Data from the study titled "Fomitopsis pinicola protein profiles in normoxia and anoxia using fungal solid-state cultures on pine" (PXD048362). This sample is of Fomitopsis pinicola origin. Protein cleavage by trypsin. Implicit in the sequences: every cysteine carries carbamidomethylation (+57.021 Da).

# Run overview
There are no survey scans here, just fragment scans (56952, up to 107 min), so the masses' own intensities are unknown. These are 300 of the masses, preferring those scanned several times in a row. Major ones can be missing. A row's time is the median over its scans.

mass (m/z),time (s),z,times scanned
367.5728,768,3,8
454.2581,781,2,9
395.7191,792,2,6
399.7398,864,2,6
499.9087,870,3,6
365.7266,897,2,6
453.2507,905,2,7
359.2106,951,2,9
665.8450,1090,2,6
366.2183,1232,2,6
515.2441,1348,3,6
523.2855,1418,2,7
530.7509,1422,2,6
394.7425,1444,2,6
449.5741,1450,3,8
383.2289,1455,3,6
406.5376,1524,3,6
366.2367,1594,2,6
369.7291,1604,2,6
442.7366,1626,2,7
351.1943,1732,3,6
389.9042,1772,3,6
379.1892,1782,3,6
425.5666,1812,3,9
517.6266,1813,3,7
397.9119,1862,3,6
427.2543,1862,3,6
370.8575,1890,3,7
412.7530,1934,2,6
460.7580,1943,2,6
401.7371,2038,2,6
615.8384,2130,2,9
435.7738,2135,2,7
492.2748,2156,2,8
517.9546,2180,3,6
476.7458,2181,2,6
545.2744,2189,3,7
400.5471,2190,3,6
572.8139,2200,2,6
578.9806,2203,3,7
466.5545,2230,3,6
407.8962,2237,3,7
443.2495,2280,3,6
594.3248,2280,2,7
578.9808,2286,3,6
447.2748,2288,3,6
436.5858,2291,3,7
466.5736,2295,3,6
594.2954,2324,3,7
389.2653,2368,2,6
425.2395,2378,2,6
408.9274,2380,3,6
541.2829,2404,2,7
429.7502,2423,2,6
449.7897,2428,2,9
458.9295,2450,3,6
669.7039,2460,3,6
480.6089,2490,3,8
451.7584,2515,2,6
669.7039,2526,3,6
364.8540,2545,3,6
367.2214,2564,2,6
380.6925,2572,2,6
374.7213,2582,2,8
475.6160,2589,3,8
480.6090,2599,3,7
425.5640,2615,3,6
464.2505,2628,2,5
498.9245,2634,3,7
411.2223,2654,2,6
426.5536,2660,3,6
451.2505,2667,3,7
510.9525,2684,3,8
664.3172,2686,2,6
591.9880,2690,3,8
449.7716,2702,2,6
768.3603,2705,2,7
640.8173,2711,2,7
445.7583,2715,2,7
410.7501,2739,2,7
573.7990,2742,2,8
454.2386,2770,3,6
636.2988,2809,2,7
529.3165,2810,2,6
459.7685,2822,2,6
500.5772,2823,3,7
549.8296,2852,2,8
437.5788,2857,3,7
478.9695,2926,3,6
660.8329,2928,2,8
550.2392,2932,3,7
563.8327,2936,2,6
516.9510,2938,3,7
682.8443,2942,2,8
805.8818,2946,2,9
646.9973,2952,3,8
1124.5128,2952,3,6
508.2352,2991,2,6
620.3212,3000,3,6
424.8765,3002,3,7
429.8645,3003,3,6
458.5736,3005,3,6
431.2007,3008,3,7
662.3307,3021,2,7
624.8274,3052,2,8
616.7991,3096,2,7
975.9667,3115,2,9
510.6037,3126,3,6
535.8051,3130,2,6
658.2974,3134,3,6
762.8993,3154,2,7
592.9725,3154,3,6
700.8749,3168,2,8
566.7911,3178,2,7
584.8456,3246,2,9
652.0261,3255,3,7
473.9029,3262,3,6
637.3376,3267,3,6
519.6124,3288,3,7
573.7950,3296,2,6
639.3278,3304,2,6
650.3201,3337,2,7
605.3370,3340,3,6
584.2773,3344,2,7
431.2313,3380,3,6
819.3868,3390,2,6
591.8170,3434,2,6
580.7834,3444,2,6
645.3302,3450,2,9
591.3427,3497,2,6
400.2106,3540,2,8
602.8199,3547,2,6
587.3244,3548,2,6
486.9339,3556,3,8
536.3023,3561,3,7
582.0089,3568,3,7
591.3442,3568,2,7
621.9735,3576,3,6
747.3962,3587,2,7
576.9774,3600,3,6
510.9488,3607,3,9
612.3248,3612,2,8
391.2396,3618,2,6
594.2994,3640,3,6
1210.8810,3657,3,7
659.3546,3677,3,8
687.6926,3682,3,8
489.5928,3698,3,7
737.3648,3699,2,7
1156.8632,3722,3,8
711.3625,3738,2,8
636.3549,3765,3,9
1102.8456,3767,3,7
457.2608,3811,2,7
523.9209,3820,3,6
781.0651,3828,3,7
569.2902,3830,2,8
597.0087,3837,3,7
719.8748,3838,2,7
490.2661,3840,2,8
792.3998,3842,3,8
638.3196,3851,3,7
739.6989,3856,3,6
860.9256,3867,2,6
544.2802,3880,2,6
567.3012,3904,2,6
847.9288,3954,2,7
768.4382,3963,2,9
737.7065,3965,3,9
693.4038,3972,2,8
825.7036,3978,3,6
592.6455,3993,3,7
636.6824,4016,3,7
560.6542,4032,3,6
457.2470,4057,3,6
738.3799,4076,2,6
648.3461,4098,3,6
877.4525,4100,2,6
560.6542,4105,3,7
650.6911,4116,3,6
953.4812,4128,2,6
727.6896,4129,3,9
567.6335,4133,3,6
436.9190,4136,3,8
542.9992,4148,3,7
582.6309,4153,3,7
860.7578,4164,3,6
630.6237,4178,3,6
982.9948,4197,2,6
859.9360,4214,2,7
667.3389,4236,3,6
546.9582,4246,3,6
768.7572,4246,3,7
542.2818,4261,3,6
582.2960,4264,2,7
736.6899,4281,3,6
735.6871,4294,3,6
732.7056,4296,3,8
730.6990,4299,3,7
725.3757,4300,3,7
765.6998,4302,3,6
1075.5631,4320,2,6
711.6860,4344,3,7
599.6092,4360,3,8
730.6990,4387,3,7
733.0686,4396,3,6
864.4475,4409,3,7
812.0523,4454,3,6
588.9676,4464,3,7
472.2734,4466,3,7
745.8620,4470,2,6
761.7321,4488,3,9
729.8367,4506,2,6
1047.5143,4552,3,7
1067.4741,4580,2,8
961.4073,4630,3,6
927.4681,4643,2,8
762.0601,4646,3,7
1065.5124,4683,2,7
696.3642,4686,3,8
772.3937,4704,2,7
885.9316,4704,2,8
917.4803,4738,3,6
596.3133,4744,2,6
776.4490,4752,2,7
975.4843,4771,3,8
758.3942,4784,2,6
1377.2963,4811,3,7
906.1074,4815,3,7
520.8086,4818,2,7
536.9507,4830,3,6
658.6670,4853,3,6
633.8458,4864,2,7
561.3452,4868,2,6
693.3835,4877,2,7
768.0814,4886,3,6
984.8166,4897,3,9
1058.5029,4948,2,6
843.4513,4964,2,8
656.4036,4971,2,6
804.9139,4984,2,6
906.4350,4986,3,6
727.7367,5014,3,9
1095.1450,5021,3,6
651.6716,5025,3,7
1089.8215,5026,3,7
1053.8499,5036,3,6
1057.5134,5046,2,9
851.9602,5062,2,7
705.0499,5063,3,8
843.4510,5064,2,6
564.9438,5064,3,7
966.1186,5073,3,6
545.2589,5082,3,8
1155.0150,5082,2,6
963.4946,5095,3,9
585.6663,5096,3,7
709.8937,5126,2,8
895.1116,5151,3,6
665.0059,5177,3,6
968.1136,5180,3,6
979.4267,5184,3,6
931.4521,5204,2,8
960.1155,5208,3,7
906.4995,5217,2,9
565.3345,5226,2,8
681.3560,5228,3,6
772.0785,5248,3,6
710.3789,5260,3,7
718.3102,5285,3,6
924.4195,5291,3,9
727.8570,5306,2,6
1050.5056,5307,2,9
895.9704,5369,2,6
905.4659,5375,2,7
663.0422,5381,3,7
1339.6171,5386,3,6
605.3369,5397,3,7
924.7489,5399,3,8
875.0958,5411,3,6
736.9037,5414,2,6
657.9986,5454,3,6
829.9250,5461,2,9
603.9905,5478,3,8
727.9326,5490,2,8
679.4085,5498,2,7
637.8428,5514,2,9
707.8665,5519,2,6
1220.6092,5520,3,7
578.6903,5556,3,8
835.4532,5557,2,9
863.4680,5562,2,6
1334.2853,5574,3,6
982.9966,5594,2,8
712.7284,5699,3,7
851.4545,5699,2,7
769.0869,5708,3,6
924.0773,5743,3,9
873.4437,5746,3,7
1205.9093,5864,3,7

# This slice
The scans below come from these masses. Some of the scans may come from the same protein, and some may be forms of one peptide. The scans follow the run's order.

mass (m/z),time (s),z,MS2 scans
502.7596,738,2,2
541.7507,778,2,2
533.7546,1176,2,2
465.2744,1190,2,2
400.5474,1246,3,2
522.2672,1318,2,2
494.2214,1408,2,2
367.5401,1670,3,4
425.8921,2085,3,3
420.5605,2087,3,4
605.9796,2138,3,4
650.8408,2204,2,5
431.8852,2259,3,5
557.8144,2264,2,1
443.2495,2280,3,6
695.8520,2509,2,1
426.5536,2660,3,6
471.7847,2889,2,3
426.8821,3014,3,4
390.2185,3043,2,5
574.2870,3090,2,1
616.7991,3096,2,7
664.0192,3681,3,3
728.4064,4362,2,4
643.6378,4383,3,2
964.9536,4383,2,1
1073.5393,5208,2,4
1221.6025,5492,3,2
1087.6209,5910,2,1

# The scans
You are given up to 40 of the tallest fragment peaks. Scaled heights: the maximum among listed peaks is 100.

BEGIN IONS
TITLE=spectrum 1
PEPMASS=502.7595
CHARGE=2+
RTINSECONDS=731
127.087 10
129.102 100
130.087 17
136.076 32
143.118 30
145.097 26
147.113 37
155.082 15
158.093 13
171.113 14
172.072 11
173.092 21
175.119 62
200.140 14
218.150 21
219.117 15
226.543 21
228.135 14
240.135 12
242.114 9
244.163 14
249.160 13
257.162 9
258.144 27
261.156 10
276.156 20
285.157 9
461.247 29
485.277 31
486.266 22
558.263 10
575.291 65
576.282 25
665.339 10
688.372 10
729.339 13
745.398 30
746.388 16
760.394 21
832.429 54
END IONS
What each peak is:
- 175.119: y1
- 461.247: y5
- 575.291: y6
- 688.372: y7
- 745.398: y8
- 832.429: y9
- 173.092: b2
- 158.093: y1-NH3
- 558.263: y6-NH3
- 155.082: b2-H2O
- 242.114: b3-H2O
- 145.097: a2
- 240.135: internal SGI-H2O
- 258.144: internal SGI
- 285.157: internal GIN
Candidates: {"ATSGINGAGTR": "almost certain, 99%"}
Protein: fumarate reductase (NADH) (FOMPIDRAFT_1025451, S8FCR1, Fomitopsis schrenkii)

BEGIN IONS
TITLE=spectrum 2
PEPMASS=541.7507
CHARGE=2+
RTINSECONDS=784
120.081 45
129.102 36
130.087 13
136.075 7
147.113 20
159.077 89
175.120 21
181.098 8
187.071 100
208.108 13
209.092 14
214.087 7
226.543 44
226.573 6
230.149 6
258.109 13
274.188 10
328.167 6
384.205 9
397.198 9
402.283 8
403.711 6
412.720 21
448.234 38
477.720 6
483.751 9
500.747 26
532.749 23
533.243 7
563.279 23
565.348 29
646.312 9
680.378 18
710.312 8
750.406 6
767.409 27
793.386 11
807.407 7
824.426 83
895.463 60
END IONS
What each peak is:
- 147.113: y1
- 563.279: y6
- 710.312: y7
- 477.720: y9 2+
- 129.102: y1-H2O
- 130.087: y1-NH3
- 230.149: y2-H2O
- 646.312: y7-CH4SO
- 793.386: y8-CH4SO
- 208.108: b2-H2O
- 209.092: b2-NH3
- 532.749: precursor-H2O 2+
- 533.243: precursor-NH3 2+
- 120.081: imm F
Candidates: {"QPFM(ox)GGNSTK": "highly likely, 90%"}
Protein: fumarate reductase (NADH) (FOMPIDRAFT_1025451, S8FCR1, Fomitopsis schrenkii)

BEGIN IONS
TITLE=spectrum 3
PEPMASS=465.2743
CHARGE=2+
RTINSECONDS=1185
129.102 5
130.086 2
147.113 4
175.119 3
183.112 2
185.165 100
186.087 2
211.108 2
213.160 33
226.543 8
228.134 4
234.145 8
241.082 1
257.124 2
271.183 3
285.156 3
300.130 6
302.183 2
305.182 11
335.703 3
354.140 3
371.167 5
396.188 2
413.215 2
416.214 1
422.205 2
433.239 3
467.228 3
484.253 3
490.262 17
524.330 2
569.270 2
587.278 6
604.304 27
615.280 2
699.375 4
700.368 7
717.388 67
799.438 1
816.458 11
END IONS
What each peak is:
- 147.113: y1
- 234.145: y2
- 305.182: y3
- 433.239: y4
- 490.262: y5
- 604.304: y6
- 717.388: y7
- 816.458: y8
- 213.160: b2
- 129.102: y1-H2O
- 130.086: y1-NH3
- 416.214: y4-NH3
- 587.278: y6-NH3
- 699.375: y7-H2O
- 700.368: y7-NH3
- 799.438: y8-NH3
- 185.165: a2
- 186.087: internal GQ
- 228.134: internal LN
- 257.124: internal GQA
- 285.156: internal LNG
- 300.130: internal NGQ
- 371.167: internal NGQA
- 413.215: internal LNGQ
Candidates: {"LVLNGQASK": "almost certain, 99%"}
Protein: fumarate reductase (NADH) (FOMPIDRAFT_1025451, S8FCR1, Fomitopsis schrenkii)

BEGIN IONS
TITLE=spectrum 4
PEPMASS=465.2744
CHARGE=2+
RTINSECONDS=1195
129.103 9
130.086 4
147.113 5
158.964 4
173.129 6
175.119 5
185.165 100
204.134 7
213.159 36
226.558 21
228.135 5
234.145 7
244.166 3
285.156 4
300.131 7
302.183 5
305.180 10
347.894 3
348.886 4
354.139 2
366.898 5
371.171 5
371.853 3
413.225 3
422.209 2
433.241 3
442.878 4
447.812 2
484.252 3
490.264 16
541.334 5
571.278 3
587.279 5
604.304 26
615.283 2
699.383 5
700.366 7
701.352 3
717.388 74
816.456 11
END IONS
The same precursor as scan 3 and at about the same time. Recurring here: scan 3's y1, y2, y3, y4, y5, y6, y7 and y8.
What each peak is:
- 147.113: y1
- 234.145: y2
- 305.180: y3
- 433.241: y4
- 490.264: y5
- 604.304: y6
- 717.388: y7
- 816.456: y8
- 213.159: b2
- 129.103: y1-H2O
- 130.086: y1-NH3
- 587.279: y6-NH3
- 699.383: y7-H2O
- 700.366: y7-NH3
- 185.165: a2
- 228.135: internal LN
- 285.156: internal LNG
- 300.131: internal NGQ
Candidates: {"LVLNGQASK": "almost certain, 99%"}
Protein: fumarate reductase (NADH) (FOMPIDRAFT_1025451, S8FCR1, Fomitopsis schrenkii)

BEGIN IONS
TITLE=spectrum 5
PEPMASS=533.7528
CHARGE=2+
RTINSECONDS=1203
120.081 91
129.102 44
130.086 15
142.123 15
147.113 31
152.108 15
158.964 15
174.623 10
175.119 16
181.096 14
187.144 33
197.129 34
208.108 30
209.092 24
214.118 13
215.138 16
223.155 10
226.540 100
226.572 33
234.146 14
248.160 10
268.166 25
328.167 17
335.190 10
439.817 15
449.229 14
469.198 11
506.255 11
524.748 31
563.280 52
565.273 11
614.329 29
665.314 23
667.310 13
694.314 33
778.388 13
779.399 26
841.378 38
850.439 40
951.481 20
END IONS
Against scan 2, the neutral mass is about 16.00 Da lighter. Recurring here: that scan's y1 and y6. Moved by the same mass: that scan's y7 to 694.314.
What each peak is:
- 147.113: y1
- 248.160: y2
- 335.190: y3
- 449.229: y4
- 506.255: y5
- 563.280: y6
- 694.314: y7
- 841.378: y8
- 129.102: y1-H2O
- 130.086: y1-NH3
- 208.108: b2-H2O
- 209.092: b2-NH3
- 524.748: precursor-H2O 2+
- 120.081: imm F
Candidates: {"QPFMGGNSTK": "almost certain, 99%"}
Protein: fumarate reductase (NADH) (FOMPIDRAFT_1025451, S8FCR1, Fomitopsis schrenkii)

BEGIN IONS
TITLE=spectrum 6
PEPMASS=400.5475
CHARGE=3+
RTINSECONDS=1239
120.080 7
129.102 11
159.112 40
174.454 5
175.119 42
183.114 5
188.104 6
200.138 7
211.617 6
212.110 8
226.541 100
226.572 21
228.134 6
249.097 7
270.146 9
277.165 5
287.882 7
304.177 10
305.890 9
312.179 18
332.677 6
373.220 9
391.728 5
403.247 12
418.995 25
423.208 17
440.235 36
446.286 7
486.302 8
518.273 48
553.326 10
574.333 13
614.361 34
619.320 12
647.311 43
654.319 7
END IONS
What each peak is:
- 175.119: y1
- 312.179: y2
- 440.235: y3
- 553.326: y4
- 277.165: y4 2+
- 304.177: b2
- 403.247: b3
- 518.273: b4
- 647.311: b5
- 423.208: y3-NH3
- 212.110: y3-NH3 2+
- 332.677: y5-H2O 2+
- 619.320: a5
- 120.080: imm F
Candidates: {"RFVDELQHR": "almost certain, 99%"}
Protein: fumarate reductase (NADH) (FOMPIDRAFT_1025451, S8FCR1, Fomitopsis schrenkii)

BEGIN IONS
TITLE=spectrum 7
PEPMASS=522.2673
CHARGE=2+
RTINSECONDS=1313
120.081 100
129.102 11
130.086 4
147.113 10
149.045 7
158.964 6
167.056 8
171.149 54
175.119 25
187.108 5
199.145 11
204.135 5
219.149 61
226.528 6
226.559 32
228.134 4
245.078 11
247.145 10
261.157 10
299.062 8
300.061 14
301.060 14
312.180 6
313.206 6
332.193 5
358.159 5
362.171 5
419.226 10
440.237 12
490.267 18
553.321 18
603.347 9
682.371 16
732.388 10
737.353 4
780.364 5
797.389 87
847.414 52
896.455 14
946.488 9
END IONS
Against scan 6, this peptide measures about 156.10 Da lighter. The peaks in common include scan 6's y1, y2, y3 and y4. Moved by the same mass: that scan's b3 to 247.145 (b2 here), b4 to 362.171 (b3 here).
What each peak is:
- 175.119: y1
- 312.180: y2
- 440.237: y3
- 553.321: y4
- 797.389: y6
- 896.455: y7
- 247.145: b2
- 362.171: b3
- 780.364: y6-NH3
- 219.149: a2
- 245.078: internal DE
- 358.159: internal DEL
- 120.081: imm F
Candidates: {"FVDELQHR": "almost certain, 99%"}
Protein: fumarate reductase (NADH) (FOMPIDRAFT_1025451, S8FCR1, Fomitopsis schrenkii)

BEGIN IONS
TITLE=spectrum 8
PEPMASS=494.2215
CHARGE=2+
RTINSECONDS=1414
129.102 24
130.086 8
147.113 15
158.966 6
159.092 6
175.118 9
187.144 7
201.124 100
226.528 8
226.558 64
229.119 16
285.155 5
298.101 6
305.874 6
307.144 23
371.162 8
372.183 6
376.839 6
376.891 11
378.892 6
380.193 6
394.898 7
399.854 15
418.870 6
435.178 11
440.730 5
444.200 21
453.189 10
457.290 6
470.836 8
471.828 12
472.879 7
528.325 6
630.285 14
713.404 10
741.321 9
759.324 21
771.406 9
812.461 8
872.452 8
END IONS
What each peak is:
- 147.113: y1
- 307.144: y2
- 444.200: y3
- 630.285: y4
- 759.324: y5
- 229.119: b2
- 129.102: y1-H2O
- 130.086: y1-NH3
- 741.321: y5-H2O
- 371.162: y5-H2O 2+
- 201.124: a2
- 435.178: internal EWH-H2O
- 453.189: internal EWH
- 159.092: imm W
Candidates: {"DIEWHCK": "almost certain, 99%"}
Protein: fumarate reductase (NADH) (FOMPIDRAFT_1025451, S8FCR1, Fomitopsis schrenkii)
Further peaks fit a co-eluting peptide: VGQAVDVVGQAGKPR, 3+, precursor 494.28. Ions: y1 175.118, b3 285.155, y4 457.290, y5 528.325, y7 713.404

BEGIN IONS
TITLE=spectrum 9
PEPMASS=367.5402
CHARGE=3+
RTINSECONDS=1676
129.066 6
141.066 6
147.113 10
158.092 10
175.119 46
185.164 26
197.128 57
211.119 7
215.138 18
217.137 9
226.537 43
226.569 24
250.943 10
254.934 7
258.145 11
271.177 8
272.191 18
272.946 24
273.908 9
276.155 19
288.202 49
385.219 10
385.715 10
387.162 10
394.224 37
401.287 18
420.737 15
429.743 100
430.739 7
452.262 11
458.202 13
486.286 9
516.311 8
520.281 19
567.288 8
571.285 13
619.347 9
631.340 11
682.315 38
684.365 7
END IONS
What each peak is:
- 175.119: y1
- 288.202: y2
- 401.287: y3
- 516.311: y4
- 631.340: y5
- 394.224: y6 2+
- 429.743: y7 2+
- 486.286: y8 2+
- 158.092: y1-NH3
- 271.177: y2-NH3
- 385.219: y6-H2O 2+
- 385.715: y6-NH3 2+
- 420.737: y7-H2O 2+
- 452.262: b4-H2O
- 567.288: b5-H2O
- 682.315: b6-H2O
- 215.138: a2
- 387.162: internal RDD
Candidates: {"ELARDDLIR": "almost certain, 99%"}
Protein: fumarate reductase (NADH) (FOMPIDRAFT_1025451, S8FCR1, Fomitopsis schrenkii)

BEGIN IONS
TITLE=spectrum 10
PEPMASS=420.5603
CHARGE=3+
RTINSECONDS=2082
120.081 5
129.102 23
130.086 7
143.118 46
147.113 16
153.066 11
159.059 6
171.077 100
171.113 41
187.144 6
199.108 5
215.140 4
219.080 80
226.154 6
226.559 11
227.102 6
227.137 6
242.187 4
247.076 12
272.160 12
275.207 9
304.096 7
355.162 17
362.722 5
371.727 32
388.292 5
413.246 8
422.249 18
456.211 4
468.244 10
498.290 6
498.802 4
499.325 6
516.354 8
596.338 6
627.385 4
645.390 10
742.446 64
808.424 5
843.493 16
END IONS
What each peak is:
- 147.113: y1
- 275.207: y2
- 388.292: y3
- 516.354: y4
- 645.390: y5
- 742.446: y6
- 371.727: y6 2+
- 843.493: y7
- 422.249: y7 2+
- 247.076: b2
- 304.096: b3
- 129.102: y1-H2O
- 130.086: y1-NH3
- 499.325: y4-NH3
- 627.385: y5-H2O
- 362.722: y6-H2O 2+
- 413.246: y7-H2O 2+
- 219.080: a2
- 143.118: internal GL-CO
- 171.113: internal GL
- 187.144: internal LT-CO
- 199.108: internal TP
- 215.140: internal LT
- 227.102: internal PE
- 242.187: internal LK
- 272.160: internal GLT
- 355.162: internal PEQ
- 456.211: internal TPEQ
- 468.244: internal PEQL
- 596.338: internal PEQLK
Candidates: {"DMGLTPEQLKK": "almost certain, 99%"}
Protein: fumarate reductase (NADH) (FOMPIDRAFT_1025451, S8FCR1, Fomitopsis schrenkii)

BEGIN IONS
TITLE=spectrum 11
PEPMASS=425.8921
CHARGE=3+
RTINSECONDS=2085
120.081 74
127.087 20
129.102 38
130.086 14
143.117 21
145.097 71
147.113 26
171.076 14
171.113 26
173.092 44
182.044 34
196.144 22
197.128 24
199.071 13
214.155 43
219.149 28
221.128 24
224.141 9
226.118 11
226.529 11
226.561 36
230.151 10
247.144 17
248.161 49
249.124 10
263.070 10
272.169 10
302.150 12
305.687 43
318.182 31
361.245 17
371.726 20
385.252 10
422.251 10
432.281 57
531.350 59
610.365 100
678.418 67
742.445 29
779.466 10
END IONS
Against scan 10, the neutral mass is about 16.00 Da heavier. Recurring here: scan 10's y1, y6, y6 2+ and y7 2+. Moved by the same mass: scan 10's b2 to 263.070.
What each peak is:
- 147.113: y1
- 742.445: y6
- 371.726: y6 2+
- 422.251: y7 2+
- 263.070: b2
- 129.102: y1-H2O
- 130.086: y1-NH3
- 199.071: b2-CH4SO
Candidates: {"DM(ox)GLTPEQLKK": "highly likely, 90%"}
Protein: fumarate reductase (NADH) (FOMPIDRAFT_1025451, S8FCR1, Fomitopsis schrenkii)
Further peaks fit a co-eluting peptide: ATFVAITK, 2+, precursor 425.76. Ions: b2 173.092, y2 248.161, y3 361.245, y4 432.281, y5 531.350, y6 678.418, y7 779.466

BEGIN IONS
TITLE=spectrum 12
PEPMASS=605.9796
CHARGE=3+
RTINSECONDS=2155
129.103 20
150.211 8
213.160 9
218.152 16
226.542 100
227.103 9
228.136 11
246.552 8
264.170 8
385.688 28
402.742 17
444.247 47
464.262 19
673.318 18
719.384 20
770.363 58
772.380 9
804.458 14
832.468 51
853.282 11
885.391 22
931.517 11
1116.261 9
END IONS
What each peak is:
- 218.152: y2
- 444.247: y4
- 673.318: y6
- 770.363: y7
- 385.688: y7 2+
- 885.391: y8
- 228.136: b2
- 464.262: b4
- 719.384: b7
- 832.468: b8
- 931.517: b9
- 129.103: y1-H2O
- 213.160: internal LV
- 227.103: internal PQ(deam)
Candidates: {"VQVHPTGLVDPNDPQ(deam)AK": "highly likely, 95%"}
Protein: fumarate reductase (NADH) (FOMPIDRAFT_1025451, S8FCR1, Fomitopsis schrenkii)

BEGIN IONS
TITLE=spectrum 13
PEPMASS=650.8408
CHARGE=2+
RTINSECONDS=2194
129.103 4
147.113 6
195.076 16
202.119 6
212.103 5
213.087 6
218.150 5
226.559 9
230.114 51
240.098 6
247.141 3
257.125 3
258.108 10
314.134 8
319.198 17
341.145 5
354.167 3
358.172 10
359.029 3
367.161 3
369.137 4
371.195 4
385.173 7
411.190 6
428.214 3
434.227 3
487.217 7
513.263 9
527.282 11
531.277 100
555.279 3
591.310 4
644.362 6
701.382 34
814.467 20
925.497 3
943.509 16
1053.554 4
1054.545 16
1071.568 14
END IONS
What each peak is:
- 147.113: y1
- 218.150: y2
- 319.198: y3
- 434.227: y4
- 531.277: y5
- 644.362: y6
- 701.382: y7
- 814.467: y8
- 943.509: y9
- 1071.568: y10
- 230.114: b2
- 358.172: b3
- 487.217: b4
- 129.103: y1-H2O
- 513.263: y5-H2O
- 925.497: y9-H2O
- 1053.554: y10-H2O
- 1054.545: y10-NH3
- 527.282: y10-H2O 2+
- 591.310: y11-H2O 2+
- 212.103: b2-H2O
- 213.087: b2-NH3
- 341.145: b3-NH3
- 202.119: a2
- 240.098: internal QE-H2O
- 257.125: internal QQ
- 258.108: internal QE
- 314.134: internal PDT
- 371.195: internal QEL
- 385.173: internal PDTA
- 428.214: internal QELG
Candidates: {"TQQELGIPDTAK": "almost certain, 99%"}
Protein: fumarate reductase (NADH) (FOMPIDRAFT_1025451, S8FCR1, Fomitopsis schrenkii)

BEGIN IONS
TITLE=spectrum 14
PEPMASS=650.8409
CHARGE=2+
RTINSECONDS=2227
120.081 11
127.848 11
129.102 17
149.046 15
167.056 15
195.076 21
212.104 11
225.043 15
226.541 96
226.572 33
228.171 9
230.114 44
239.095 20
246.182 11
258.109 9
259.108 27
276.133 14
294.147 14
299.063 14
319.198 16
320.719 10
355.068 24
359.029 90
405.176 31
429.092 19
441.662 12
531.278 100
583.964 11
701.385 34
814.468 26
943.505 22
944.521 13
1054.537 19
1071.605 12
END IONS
Same precursor as scan 13. The peaks in common include that scan's b2, y3, y5, y7, y8 and y9.
What each peak is:
- 319.198: y3
- 531.278: y5
- 701.385: y7
- 814.468: y8
- 943.505: y9
- 230.114: b2
- 129.102: y1-H2O
- 1054.537: y10-NH3
- 212.104: b2-H2O
Candidates: {"TQQELGIPDTAK": "almost certain, 99%"}
Protein: fumarate reductase (NADH) (FOMPIDRAFT_1025451, S8FCR1, Fomitopsis schrenkii)

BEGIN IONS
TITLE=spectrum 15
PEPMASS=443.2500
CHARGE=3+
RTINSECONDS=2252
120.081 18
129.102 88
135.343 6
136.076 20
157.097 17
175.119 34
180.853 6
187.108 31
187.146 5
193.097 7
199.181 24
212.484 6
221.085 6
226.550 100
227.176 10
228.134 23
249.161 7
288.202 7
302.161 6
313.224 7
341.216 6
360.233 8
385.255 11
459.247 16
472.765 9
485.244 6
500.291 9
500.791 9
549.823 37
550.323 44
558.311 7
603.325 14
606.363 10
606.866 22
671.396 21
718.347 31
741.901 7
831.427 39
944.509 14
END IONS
What each peak is:
- 175.119: y1
- 360.233: y3
- 603.325: y5
- 302.161: y5 2+
- 718.347: y6
- 831.427: y7
- 944.509: y8
- 472.765: y8 2+
- 157.097: b2
- 129.102: a2
- 228.134: internal GGL
- 341.216: internal GGLL
Candidates: {"GVGGLLLDNEGKR": "almost certain, 99%"}
Protein: fumarate reductase (NADH) (FOMPIDRAFT_1025451, S8FCR1, Fomitopsis schrenkii)

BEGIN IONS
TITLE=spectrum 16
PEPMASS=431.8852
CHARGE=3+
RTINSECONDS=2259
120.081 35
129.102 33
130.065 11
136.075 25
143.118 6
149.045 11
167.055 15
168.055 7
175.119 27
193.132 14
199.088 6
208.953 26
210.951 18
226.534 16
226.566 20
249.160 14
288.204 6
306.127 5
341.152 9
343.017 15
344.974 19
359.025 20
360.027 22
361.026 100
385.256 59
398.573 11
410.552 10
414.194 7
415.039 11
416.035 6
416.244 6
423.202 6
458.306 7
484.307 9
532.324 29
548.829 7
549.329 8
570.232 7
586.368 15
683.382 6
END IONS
What each peak is:
- 175.119: y1
- 288.204: y2
- 385.256: y3
- 193.132: y3 2+
- 532.324: y4
- 416.244: y7 2+
- 570.232: b5-CH4SO
- 306.127: a2
- 410.552: precursor-CH4SO 3+
- 120.081: imm F
Candidates: {"M(ox)WENGKFPIR": "almost certain, 99%"}
Protein: fumarate reductase (NADH) (FOMPIDRAFT_1025451, S8FCR1, Fomitopsis schrenkii)

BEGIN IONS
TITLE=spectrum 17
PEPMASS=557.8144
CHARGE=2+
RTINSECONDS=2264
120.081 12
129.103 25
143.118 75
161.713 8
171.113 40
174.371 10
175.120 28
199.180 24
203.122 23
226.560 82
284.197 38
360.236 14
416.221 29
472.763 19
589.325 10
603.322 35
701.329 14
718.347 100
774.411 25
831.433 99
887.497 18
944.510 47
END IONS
Against scan 15, this peptide measures about 213.11 Da lighter. The peaks in common include that scan's y1, y3, y5, y6, y7, y8 and y8 2+.
What each peak is:
- 175.120: y1
- 360.236: y3
- 603.322: y5
- 718.347: y6
- 831.433: y7
- 416.221: y7 2+
- 944.510: y8
- 472.763: y8 2+
- 171.113: b2
- 284.197: b3
- 701.329: y6-NH3
- 143.118: a2
Candidates: {"GLLLDNEGKR": "almost certain, 99%"}
Protein: fumarate reductase (NADH) (FOMPIDRAFT_1025451, S8FCR1, Fomitopsis schrenkii)

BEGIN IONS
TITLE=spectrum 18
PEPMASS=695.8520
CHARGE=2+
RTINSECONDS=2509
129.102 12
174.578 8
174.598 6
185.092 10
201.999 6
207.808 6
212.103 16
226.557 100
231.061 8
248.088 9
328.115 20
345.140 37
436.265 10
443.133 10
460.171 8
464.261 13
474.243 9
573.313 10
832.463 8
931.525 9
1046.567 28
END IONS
Compared with scan 12, this peptide measures about 425.23 Da lighter. Shared peaks include that scan's b4, b8 and b9. Moved by the same mass: scan 12's y6 to 248.088 (y2 here), y7 to 345.140 (y3 here), y8 to 460.171 (y4 here).
What each peak is:
- 248.088: y2
- 345.140: y3
- 460.171: y4
- 464.261: b4
- 832.463: b8
- 931.525: b9
- 1046.567: b10
- 231.061: y2-NH3
- 328.115: y3-NH3
- 443.133: y4-NH3
- 436.265: a4
- 212.103: internal PN
Candidates: {"VQVHPTGLVDPND": "highly likely, 90%"}
Protein: fumarate reductase (NADH) (FOMPIDRAFT_1025451, S8FCR1, Fomitopsis schrenkii)

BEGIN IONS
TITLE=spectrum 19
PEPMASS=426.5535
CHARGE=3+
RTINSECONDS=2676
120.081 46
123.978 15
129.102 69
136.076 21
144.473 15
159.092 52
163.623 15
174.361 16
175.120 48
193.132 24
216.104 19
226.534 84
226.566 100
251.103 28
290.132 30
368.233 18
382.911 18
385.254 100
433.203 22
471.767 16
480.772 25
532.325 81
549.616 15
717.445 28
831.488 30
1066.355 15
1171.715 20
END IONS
Relative to scan 16, the neutral mass is about 16.00 Da lighter. Shared peaks include scan 16's y1, y3, y3 2+ and y4.
What each peak is:
- 175.120: y1
- 385.254: y3
- 193.132: y3 2+
- 532.325: y4
- 717.445: y6
- 831.488: y7
- 480.772: y8 2+
- 368.233: y3-NH3
- 471.767: y8-H2O 2+
- 290.132: a2
- 120.081: imm F
- 159.092: imm W
Candidates: {"MWENGKFPIR": "almost certain, 99%"}
Protein: fumarate reductase (NADH) (FOMPIDRAFT_1025451, S8FCR1, Fomitopsis schrenkii)

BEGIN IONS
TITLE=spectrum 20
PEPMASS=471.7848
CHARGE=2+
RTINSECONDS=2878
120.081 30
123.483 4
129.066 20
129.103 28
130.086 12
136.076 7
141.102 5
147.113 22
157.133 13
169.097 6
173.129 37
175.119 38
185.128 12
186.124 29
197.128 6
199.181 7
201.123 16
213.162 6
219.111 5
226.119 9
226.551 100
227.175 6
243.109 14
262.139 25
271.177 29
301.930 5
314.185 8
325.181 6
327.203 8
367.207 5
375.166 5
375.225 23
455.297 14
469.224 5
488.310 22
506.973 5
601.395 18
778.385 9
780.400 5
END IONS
What each peak is:
- 147.113: y1
- 262.139: y2
- 375.225: y3
- 488.310: y4
- 601.395: y5
- 129.066: b2
- 243.109: b3
- 129.103: y1-H2O
- 130.086: y1-NH3
- 327.203: internal NVL
Candidates: {"GANVLLLDK": "almost certain, 99%"}
Protein: fumarate reductase (NADH) (FOMPIDRAFT_1025451, S8FCR1, Fomitopsis schrenkii)

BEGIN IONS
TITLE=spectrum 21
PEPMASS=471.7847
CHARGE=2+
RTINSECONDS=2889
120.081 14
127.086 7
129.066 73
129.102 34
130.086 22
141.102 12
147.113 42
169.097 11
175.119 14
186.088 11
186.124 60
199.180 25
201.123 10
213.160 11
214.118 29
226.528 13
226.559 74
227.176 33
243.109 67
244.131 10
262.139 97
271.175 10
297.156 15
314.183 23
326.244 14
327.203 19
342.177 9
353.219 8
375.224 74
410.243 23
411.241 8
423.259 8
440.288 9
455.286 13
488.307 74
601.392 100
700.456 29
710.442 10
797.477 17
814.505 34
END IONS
The same precursor as scan 20 and at about the same time. Shared peaks include scan 20's b2, b3, y1, y2, y3, y4 and y5.
What each peak is:
- 147.113: y1
- 262.139: y2
- 375.224: y3
- 488.307: y4
- 601.392: y5
- 700.456: y6
- 814.505: y7
- 129.066: b2
- 243.109: b3
- 342.177: b4
- 129.102: y1-H2O
- 130.086: y1-NH3
- 244.131: y2-H2O
- 797.477: y7-NH3
- 314.183: a4
- 186.088: internal AN
- 186.124: internal NV-CO
- 199.180: internal LL-CO
- 213.160: internal VL
- 214.118: internal NV
- 227.176: internal LL
- 326.244: internal VLL
- 327.203: internal NVL
- 440.288: internal NVLL
- 455.286: internal LLLD
Candidates: {"GANVLLLDK": "almost certain, 99%"}
Protein: fumarate reductase (NADH) (FOMPIDRAFT_1025451, S8FCR1, Fomitopsis schrenkii)

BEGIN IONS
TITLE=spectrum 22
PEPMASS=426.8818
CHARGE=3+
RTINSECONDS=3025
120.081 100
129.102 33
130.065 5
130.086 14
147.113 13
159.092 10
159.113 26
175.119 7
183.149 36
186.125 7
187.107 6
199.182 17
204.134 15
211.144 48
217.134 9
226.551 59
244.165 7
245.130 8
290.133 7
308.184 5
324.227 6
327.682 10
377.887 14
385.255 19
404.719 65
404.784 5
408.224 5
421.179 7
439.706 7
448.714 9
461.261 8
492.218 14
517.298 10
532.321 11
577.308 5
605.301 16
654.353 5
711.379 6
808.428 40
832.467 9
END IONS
What each peak is:
- 175.119: y1
- 385.255: y3
- 532.321: y4
- 832.467: y7
- 408.224: y7-NH3 2+
- 290.133: a2
- 120.081: imm F
- 159.092: imm W
Candidates: {"MWEN(deam)GKFPIR": "about even, 45%"}
Protein: fumarate reductase (NADH) (FOMPIDRAFT_1025451, S8FCR1, Fomitopsis schrenkii), if the peptide is right

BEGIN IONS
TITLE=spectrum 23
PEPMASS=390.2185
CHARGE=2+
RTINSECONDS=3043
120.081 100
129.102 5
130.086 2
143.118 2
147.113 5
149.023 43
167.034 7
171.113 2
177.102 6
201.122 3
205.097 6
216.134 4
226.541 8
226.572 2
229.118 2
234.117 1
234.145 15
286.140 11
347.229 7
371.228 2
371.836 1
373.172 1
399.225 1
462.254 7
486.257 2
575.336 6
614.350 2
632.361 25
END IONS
What each peak is:
- 147.113: y1
- 234.145: y2
- 347.229: y3
- 462.254: y4
- 575.336: y5
- 632.361: y6
- 205.097: b2
- 129.102: y1-H2O
- 130.086: y1-NH3
- 216.134: y2-H2O
- 614.350: y6-H2O
- 177.102: a2
- 143.118: internal GL-CO
- 171.113: internal GL
- 201.122: internal LS
- 229.118: internal LD
- 286.140: internal GLD
- 399.225: internal GLDL
- 120.081: imm F
Candidates: {"FGLDLSK": "almost certain, 99%"}
Protein: fumarate reductase (NADH) (FOMPIDRAFT_1025451, S8FCR1, Fomitopsis schrenkii)

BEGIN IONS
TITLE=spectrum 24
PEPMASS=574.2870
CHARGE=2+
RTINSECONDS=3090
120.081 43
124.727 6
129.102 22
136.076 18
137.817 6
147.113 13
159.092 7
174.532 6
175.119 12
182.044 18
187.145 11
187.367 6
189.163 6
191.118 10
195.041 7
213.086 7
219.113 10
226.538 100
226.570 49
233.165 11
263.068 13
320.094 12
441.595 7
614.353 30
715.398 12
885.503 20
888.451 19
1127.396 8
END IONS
Relative to scan 11, this peptide measures about 128.10 Da lighter. Shared peaks include that scan's b2 and y1. Moved by the same mass: scan 11's y6 to 614.353 (y5 here).
What each peak is:
- 147.113: y1
- 614.353: y5
- 715.398: y6
- 885.503: y8
- 263.068: b2
- 320.094: b3
- 129.102: y1-H2O
Candidates: {"DM(ox)GLTPEQLK": "almost certain, 99%"}
Protein: fumarate reductase (NADH) (FOMPIDRAFT_1025451, S8FCR1, Fomitopsis schrenkii)

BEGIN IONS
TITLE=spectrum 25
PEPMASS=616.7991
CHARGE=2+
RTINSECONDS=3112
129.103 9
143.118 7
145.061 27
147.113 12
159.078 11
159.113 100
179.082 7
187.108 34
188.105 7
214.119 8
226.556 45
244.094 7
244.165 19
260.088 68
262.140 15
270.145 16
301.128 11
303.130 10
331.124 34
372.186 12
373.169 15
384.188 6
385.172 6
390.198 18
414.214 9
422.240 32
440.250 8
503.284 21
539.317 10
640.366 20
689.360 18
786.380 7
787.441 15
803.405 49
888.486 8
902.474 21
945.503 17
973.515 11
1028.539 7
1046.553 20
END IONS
What each peak is:
- 147.113: y1
- 262.140: y2
- 390.198: y3
- 503.284: y4
- 689.360: y5
- 803.405: y6
- 902.474: y7
- 973.515: y8
- 145.061: b2
- 260.088: b3
- 331.124: b4
- 129.103: y1-H2O
- 372.186: y3-H2O
- 373.169: y3-NH3
- 786.380: y6-NH3
- 303.130: a4
- 214.119: internal VN
- 244.094: internal QD
- 301.128: internal NW
- 414.214: internal NWL
Candidates: {"SGDAVNWLQDK": "almost certain, 99%"}
Protein: fumarate reductase (NADH) (FOMPIDRAFT_1025451, S8FCR1, Fomitopsis schrenkii)

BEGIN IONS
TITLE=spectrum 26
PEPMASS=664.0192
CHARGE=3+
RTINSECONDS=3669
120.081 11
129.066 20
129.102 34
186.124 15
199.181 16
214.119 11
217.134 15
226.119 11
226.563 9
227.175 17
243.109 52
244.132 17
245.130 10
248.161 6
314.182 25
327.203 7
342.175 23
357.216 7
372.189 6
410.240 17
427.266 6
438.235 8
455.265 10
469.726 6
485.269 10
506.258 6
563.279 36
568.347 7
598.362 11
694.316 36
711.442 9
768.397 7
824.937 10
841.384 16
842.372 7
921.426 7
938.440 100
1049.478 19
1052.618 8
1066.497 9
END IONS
Compared with scan 5, this peptide measures about 923.54 Da heavier. The peaks in common include that scan's y2, y5, y6, y7 and y8.
What each peak is:
- 248.161: y2
- 506.258: y5
- 563.279: y6
- 694.316: y7
- 841.384: y8
- 938.440: y9
- 469.726: y9 2+
- 1066.497: y10
- 768.397: y14 2+
- 824.937: y15 2+
- 129.066: b2
- 243.109: b3
- 342.175: b4
- 455.265: b5
- 568.347: b6
- 1052.618: b10
- 129.102: y1-H2O
- 921.426: y9-NH3
- 1049.478: y10-NH3
- 438.235: b5-NH3
- 314.182: a4
- 427.266: a5
- 186.124: internal NV-CO
- 199.181: internal LL-CO
- 214.119: internal NV
- 217.134: internal PF-CO
- 226.119: internal QP
- 227.175: internal LL
- 245.130: internal PF
- 327.203: internal NVL
- 357.216: internal LDK
- 372.189: internal DKQ
- 485.269: internal LDKQ
- 120.081: imm F
Candidates: {"GANVLLLDKQPFMGGNSTK": "almost certain, 99%"}
Protein: fumarate reductase (NADH) (FOMPIDRAFT_1025451, S8FCR1, Fomitopsis schrenkii)

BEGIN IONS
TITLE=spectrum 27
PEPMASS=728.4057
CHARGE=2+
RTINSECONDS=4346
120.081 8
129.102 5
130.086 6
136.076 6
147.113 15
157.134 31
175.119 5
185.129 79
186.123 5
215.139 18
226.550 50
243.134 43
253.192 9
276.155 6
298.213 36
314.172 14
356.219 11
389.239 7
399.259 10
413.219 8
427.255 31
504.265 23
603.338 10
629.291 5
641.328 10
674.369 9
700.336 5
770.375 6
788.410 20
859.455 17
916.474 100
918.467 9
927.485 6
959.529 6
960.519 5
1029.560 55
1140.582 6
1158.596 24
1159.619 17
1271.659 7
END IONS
What each peak is:
- 147.113: y1
- 276.155: y2
- 389.239: y3
- 504.265: y4
- 603.338: y5
- 674.369: y6
- 788.410: y7
- 859.455: y8
- 916.474: y9
- 1029.560: y10
- 1158.596: y11
- 185.129: b2
- 298.213: b3
- 427.255: b4
- 129.102: y1-H2O
- 130.086: y1-NH3
- 1140.582: y11-H2O
- 157.134: a2
- 399.259: a4
- 215.139: internal LE-CO
- 243.134: internal LE
- 314.172: internal ALE
- 356.219: internal LEI
Candidates: {"LALEIGANAVDLEK": "almost certain, 99%"}
Protein: fumarate reductase (NADH) (FOMPIDRAFT_1025451, S8FCR1, Fomitopsis schrenkii)

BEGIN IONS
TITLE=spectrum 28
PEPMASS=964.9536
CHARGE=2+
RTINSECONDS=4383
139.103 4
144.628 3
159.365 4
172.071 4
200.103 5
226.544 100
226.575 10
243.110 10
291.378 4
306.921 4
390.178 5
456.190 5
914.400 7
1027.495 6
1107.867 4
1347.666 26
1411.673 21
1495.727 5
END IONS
What each peak is:
- 914.400: y7
- 1027.495: y8
- 1411.673: y12
- 172.071: b2
- 243.110: b3
- 1347.666: y12-CH4SO
Candidates: {"GNAQFPGMVITYAQM(ox)ER": "highly likely, 90%"}
Protein: fumarate reductase (NADH) (FOMPIDRAFT_1025451, S8FCR1, Fomitopsis schrenkii)

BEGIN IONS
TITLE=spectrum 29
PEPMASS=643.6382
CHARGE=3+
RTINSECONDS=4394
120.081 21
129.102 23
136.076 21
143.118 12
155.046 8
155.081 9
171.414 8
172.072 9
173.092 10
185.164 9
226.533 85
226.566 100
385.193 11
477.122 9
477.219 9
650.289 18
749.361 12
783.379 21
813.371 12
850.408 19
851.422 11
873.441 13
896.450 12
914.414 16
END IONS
What each peak is:
- 650.289: y5
- 813.371: y6
- 914.414: y7
- 172.072: b2
- 749.361: y6-CH4SO
- 850.408: y7-CH4SO
- 155.046: b2-NH3
- 385.193: internal PGMV
- 120.081: imm F
- 136.076: imm Y
Candidates: {"GNAQFPGMVITYAQM(ox)ER": "highly likely, 90%"}
Protein: fumarate reductase (NADH) (FOMPIDRAFT_1025451, S8FCR1, Fomitopsis schrenkii)

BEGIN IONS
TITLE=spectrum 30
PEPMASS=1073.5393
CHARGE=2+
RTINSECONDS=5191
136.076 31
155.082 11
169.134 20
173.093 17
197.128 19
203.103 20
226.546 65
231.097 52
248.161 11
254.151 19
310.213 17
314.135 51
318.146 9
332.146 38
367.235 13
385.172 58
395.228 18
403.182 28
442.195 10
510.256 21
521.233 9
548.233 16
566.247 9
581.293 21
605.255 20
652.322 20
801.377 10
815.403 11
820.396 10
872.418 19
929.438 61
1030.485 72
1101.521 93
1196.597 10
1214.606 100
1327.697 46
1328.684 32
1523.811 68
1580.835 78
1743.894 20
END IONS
What each peak is:
- 248.161: y2
- 395.228: y3
- 510.256: y4
- 581.293: y5
- 872.418: y8
- 929.438: y9
- 1030.485: y10
- 1101.521: y11
- 1214.606: y12
- 1327.697: y13
- 1523.811: y15
- 1580.835: y16
- 1743.894: y17
- 231.097: b2
- 332.146: b3
- 403.182: b4
- 566.247: b5
- 1196.597: y12-H2O
- 314.135: b3-H2O
- 385.172: b4-H2O
- 548.233: b5-H2O
- 605.255: b6-H2O
- 801.377: b8-H2O
- 203.103: a2
- 155.082: internal GP
- 169.134: internal PV-CO
- 173.093: internal TA
- 197.128: internal PV
- 254.151: internal GPV
- 310.213: internal PVI
- 318.146: internal YGP
- 367.235: internal GPVI
- 136.076: imm Y
Candidates: {"TETAYGPVILATGGYAADFTK": "almost certain, 99%"}
Protein: fumarate reductase (NADH) (FOMPIDRAFT_1025451, S8FCR1, Fomitopsis schrenkii)

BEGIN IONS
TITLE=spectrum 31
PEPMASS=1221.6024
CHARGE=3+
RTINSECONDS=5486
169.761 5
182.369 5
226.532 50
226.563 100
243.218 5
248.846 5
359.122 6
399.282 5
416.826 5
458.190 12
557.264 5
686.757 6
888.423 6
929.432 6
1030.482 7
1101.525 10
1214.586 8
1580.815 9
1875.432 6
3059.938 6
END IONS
Compared with scan 30, this peptide measures about 1516.72 Da heavier. Recurring here: that scan's y9, y10, y11, y12 and y16.
What each peak is:
- 929.432: y9
- 1030.482: y10
- 1101.525: y11
- 1214.586: y12
- 1580.815: y16
- 359.122: b4
- 458.190: b5
- 557.264: b6
Candidates: {"DGDAVVGVEYVNNGKTETAYGPVILATGGYAADFTK": "about even, 60%"}
Protein: fumarate reductase (NADH) (FOMPIDRAFT_1025451, S8FCR1, Fomitopsis schrenkii), if the peptide is right

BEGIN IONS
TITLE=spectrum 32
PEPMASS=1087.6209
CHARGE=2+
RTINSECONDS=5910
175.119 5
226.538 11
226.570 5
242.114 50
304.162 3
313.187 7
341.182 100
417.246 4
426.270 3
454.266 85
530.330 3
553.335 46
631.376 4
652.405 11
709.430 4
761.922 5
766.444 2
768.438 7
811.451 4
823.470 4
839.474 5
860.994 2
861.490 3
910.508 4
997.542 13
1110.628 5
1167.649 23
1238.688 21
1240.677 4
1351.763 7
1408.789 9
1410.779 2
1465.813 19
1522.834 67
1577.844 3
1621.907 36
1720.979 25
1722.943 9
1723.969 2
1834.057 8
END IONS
What each peak is:
- 175.119: y1
- 304.162: y2
- 417.246: y3
- 530.330: y4
- 631.376: y5
- 768.438: y6
- 839.474: y7
- 910.508: y8
- 997.542: y9
- 1110.628: y10
- 1167.649: y11
- 1238.688: y12
- 1351.763: y13
- 1408.789: y14
- 1465.813: y15
- 1522.834: y16
- 761.922: y16 2+
- 1621.907: y17
- 811.451: y17 2+
- 1720.979: y18
- 860.994: y18 2+
- 1834.057: y19
- 242.114: b2
- 341.182: b3
- 454.266: b4
- 553.335: b5
- 652.405: b6
- 709.430: b7
- 766.444: b8
- 823.470: b9
- 313.187: a3
- 426.270: a4
- 861.490: y18 2+ isotope
Candidates: {"(ac)-AQVIVVGGGLAGLSAAHTLLER": "almost certain, 99%"}
Protein: fumarate reductase (NADH) (FOMPIDRAFT_1025451, S8FCR1, Fomitopsis schrenkii)

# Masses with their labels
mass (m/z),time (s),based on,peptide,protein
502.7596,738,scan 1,ATSGINGAGTR,fumarate reductase (NADH) (S8FCR1)
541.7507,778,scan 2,QPFM(ox)GGNSTK,fumarate reductase (NADH) (S8FCR1)
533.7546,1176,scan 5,QPFMGGNSTK,fumarate reductase (NADH) (S8FCR1)
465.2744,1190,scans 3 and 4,LVLNGQASK,fumarate reductase (NADH) (S8FCR1)
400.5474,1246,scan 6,RFVDELQHR,fumarate reductase (NADH) (S8FCR1)
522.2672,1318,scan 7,FVDELQHR,fumarate reductase (NADH) (S8FCR1)
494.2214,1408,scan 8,DIEWHCK,fumarate reductase (NADH) (S8FCR1)
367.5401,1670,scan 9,ELARDDLIR,fumarate reductase (NADH) (S8FCR1)
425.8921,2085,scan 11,DM(ox)GLTPEQLKK,fumarate reductase (NADH) (S8FCR1)
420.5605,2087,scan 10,DMGLTPEQLKK,fumarate reductase (NADH) (S8FCR1)
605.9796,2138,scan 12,VQVHPTGLVDPNDPQ(deam)AK,fumarate reductase (NADH) (S8FCR1)
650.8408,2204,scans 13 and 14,TQQELGIPDTAK,fumarate reductase (NADH) (S8FCR1)
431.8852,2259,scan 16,M(ox)WENGKFPIR,fumarate reductase (NADH) (S8FCR1)
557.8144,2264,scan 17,GLLLDNEGKR,fumarate reductase (NADH) (S8FCR1)
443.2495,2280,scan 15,GVGGLLLDNEGKR,fumarate reductase (NADH) (S8FCR1)
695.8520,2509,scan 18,VQVHPTGLVDPND,fumarate reductase (NADH) (S8FCR1)
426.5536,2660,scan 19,MWENGKFPIR,fumarate reductase (NADH) (S8FCR1)
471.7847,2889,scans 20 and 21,GANVLLLDK,fumarate reductase (NADH) (S8FCR1)
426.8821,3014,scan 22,MWEN(deam)GKFPIR (only a guess),"fumarate reductase (NADH) (S8FCR1), if the peptide is right"
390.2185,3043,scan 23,FGLDLSK,fumarate reductase (NADH) (S8FCR1)
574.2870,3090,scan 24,DM(ox)GLTPEQLK,fumarate reductase (NADH) (S8FCR1)
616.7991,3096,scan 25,SGDAVNWLQDK,fumarate reductase (NADH) (S8FCR1)
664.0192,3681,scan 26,GANVLLLDKQPFMGGNSTK,fumarate reductase (NADH) (S8FCR1)
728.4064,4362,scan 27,LALEIGANAVDLEK,fumarate reductase (NADH) (S8FCR1)
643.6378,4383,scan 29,GNAQFPGMVITYAQM(ox)ER,fumarate reductase (NADH) (S8FCR1)
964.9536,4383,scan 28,GNAQFPGMVITYAQM(ox)ER,fumarate reductase (NADH) (S8FCR1)
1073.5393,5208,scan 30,TETAYGPVILATGGYAADFTK,fumarate reductase (NADH) (S8FCR1)
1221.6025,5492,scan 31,DGDAVVGVEYVNNGKTETAYGPVILATGGYAADFTK (uncertain),"fumarate reductase (NADH) (S8FCR1), if the peptide is right"
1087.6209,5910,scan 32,(ac)-AQVIVVGGGLAGLSAAHTLLER,fumarate reductase (NADH) (S8FCR1)

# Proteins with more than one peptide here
- Scans 1, 2, 3, 4, 5, 6, 7, 8, 9, 10, 11, 12, 13, 14, 15, 16, 17, 18, 19, 20, 21, 23, 24, 25, 26, 27, 28, 29, 30 and 32: 23 peptides of fumarate reductase (NADH) (FOMPIDRAFT_1025451, S8FCR1, Fomitopsis schrenkii). These scans cover residues 2-65, 77-85, 91-108, 123-139, 180-200, 229-259, 270-290, 297-322 and 342-352 of its 581 residues. Scans 22 and 31 may belong here too.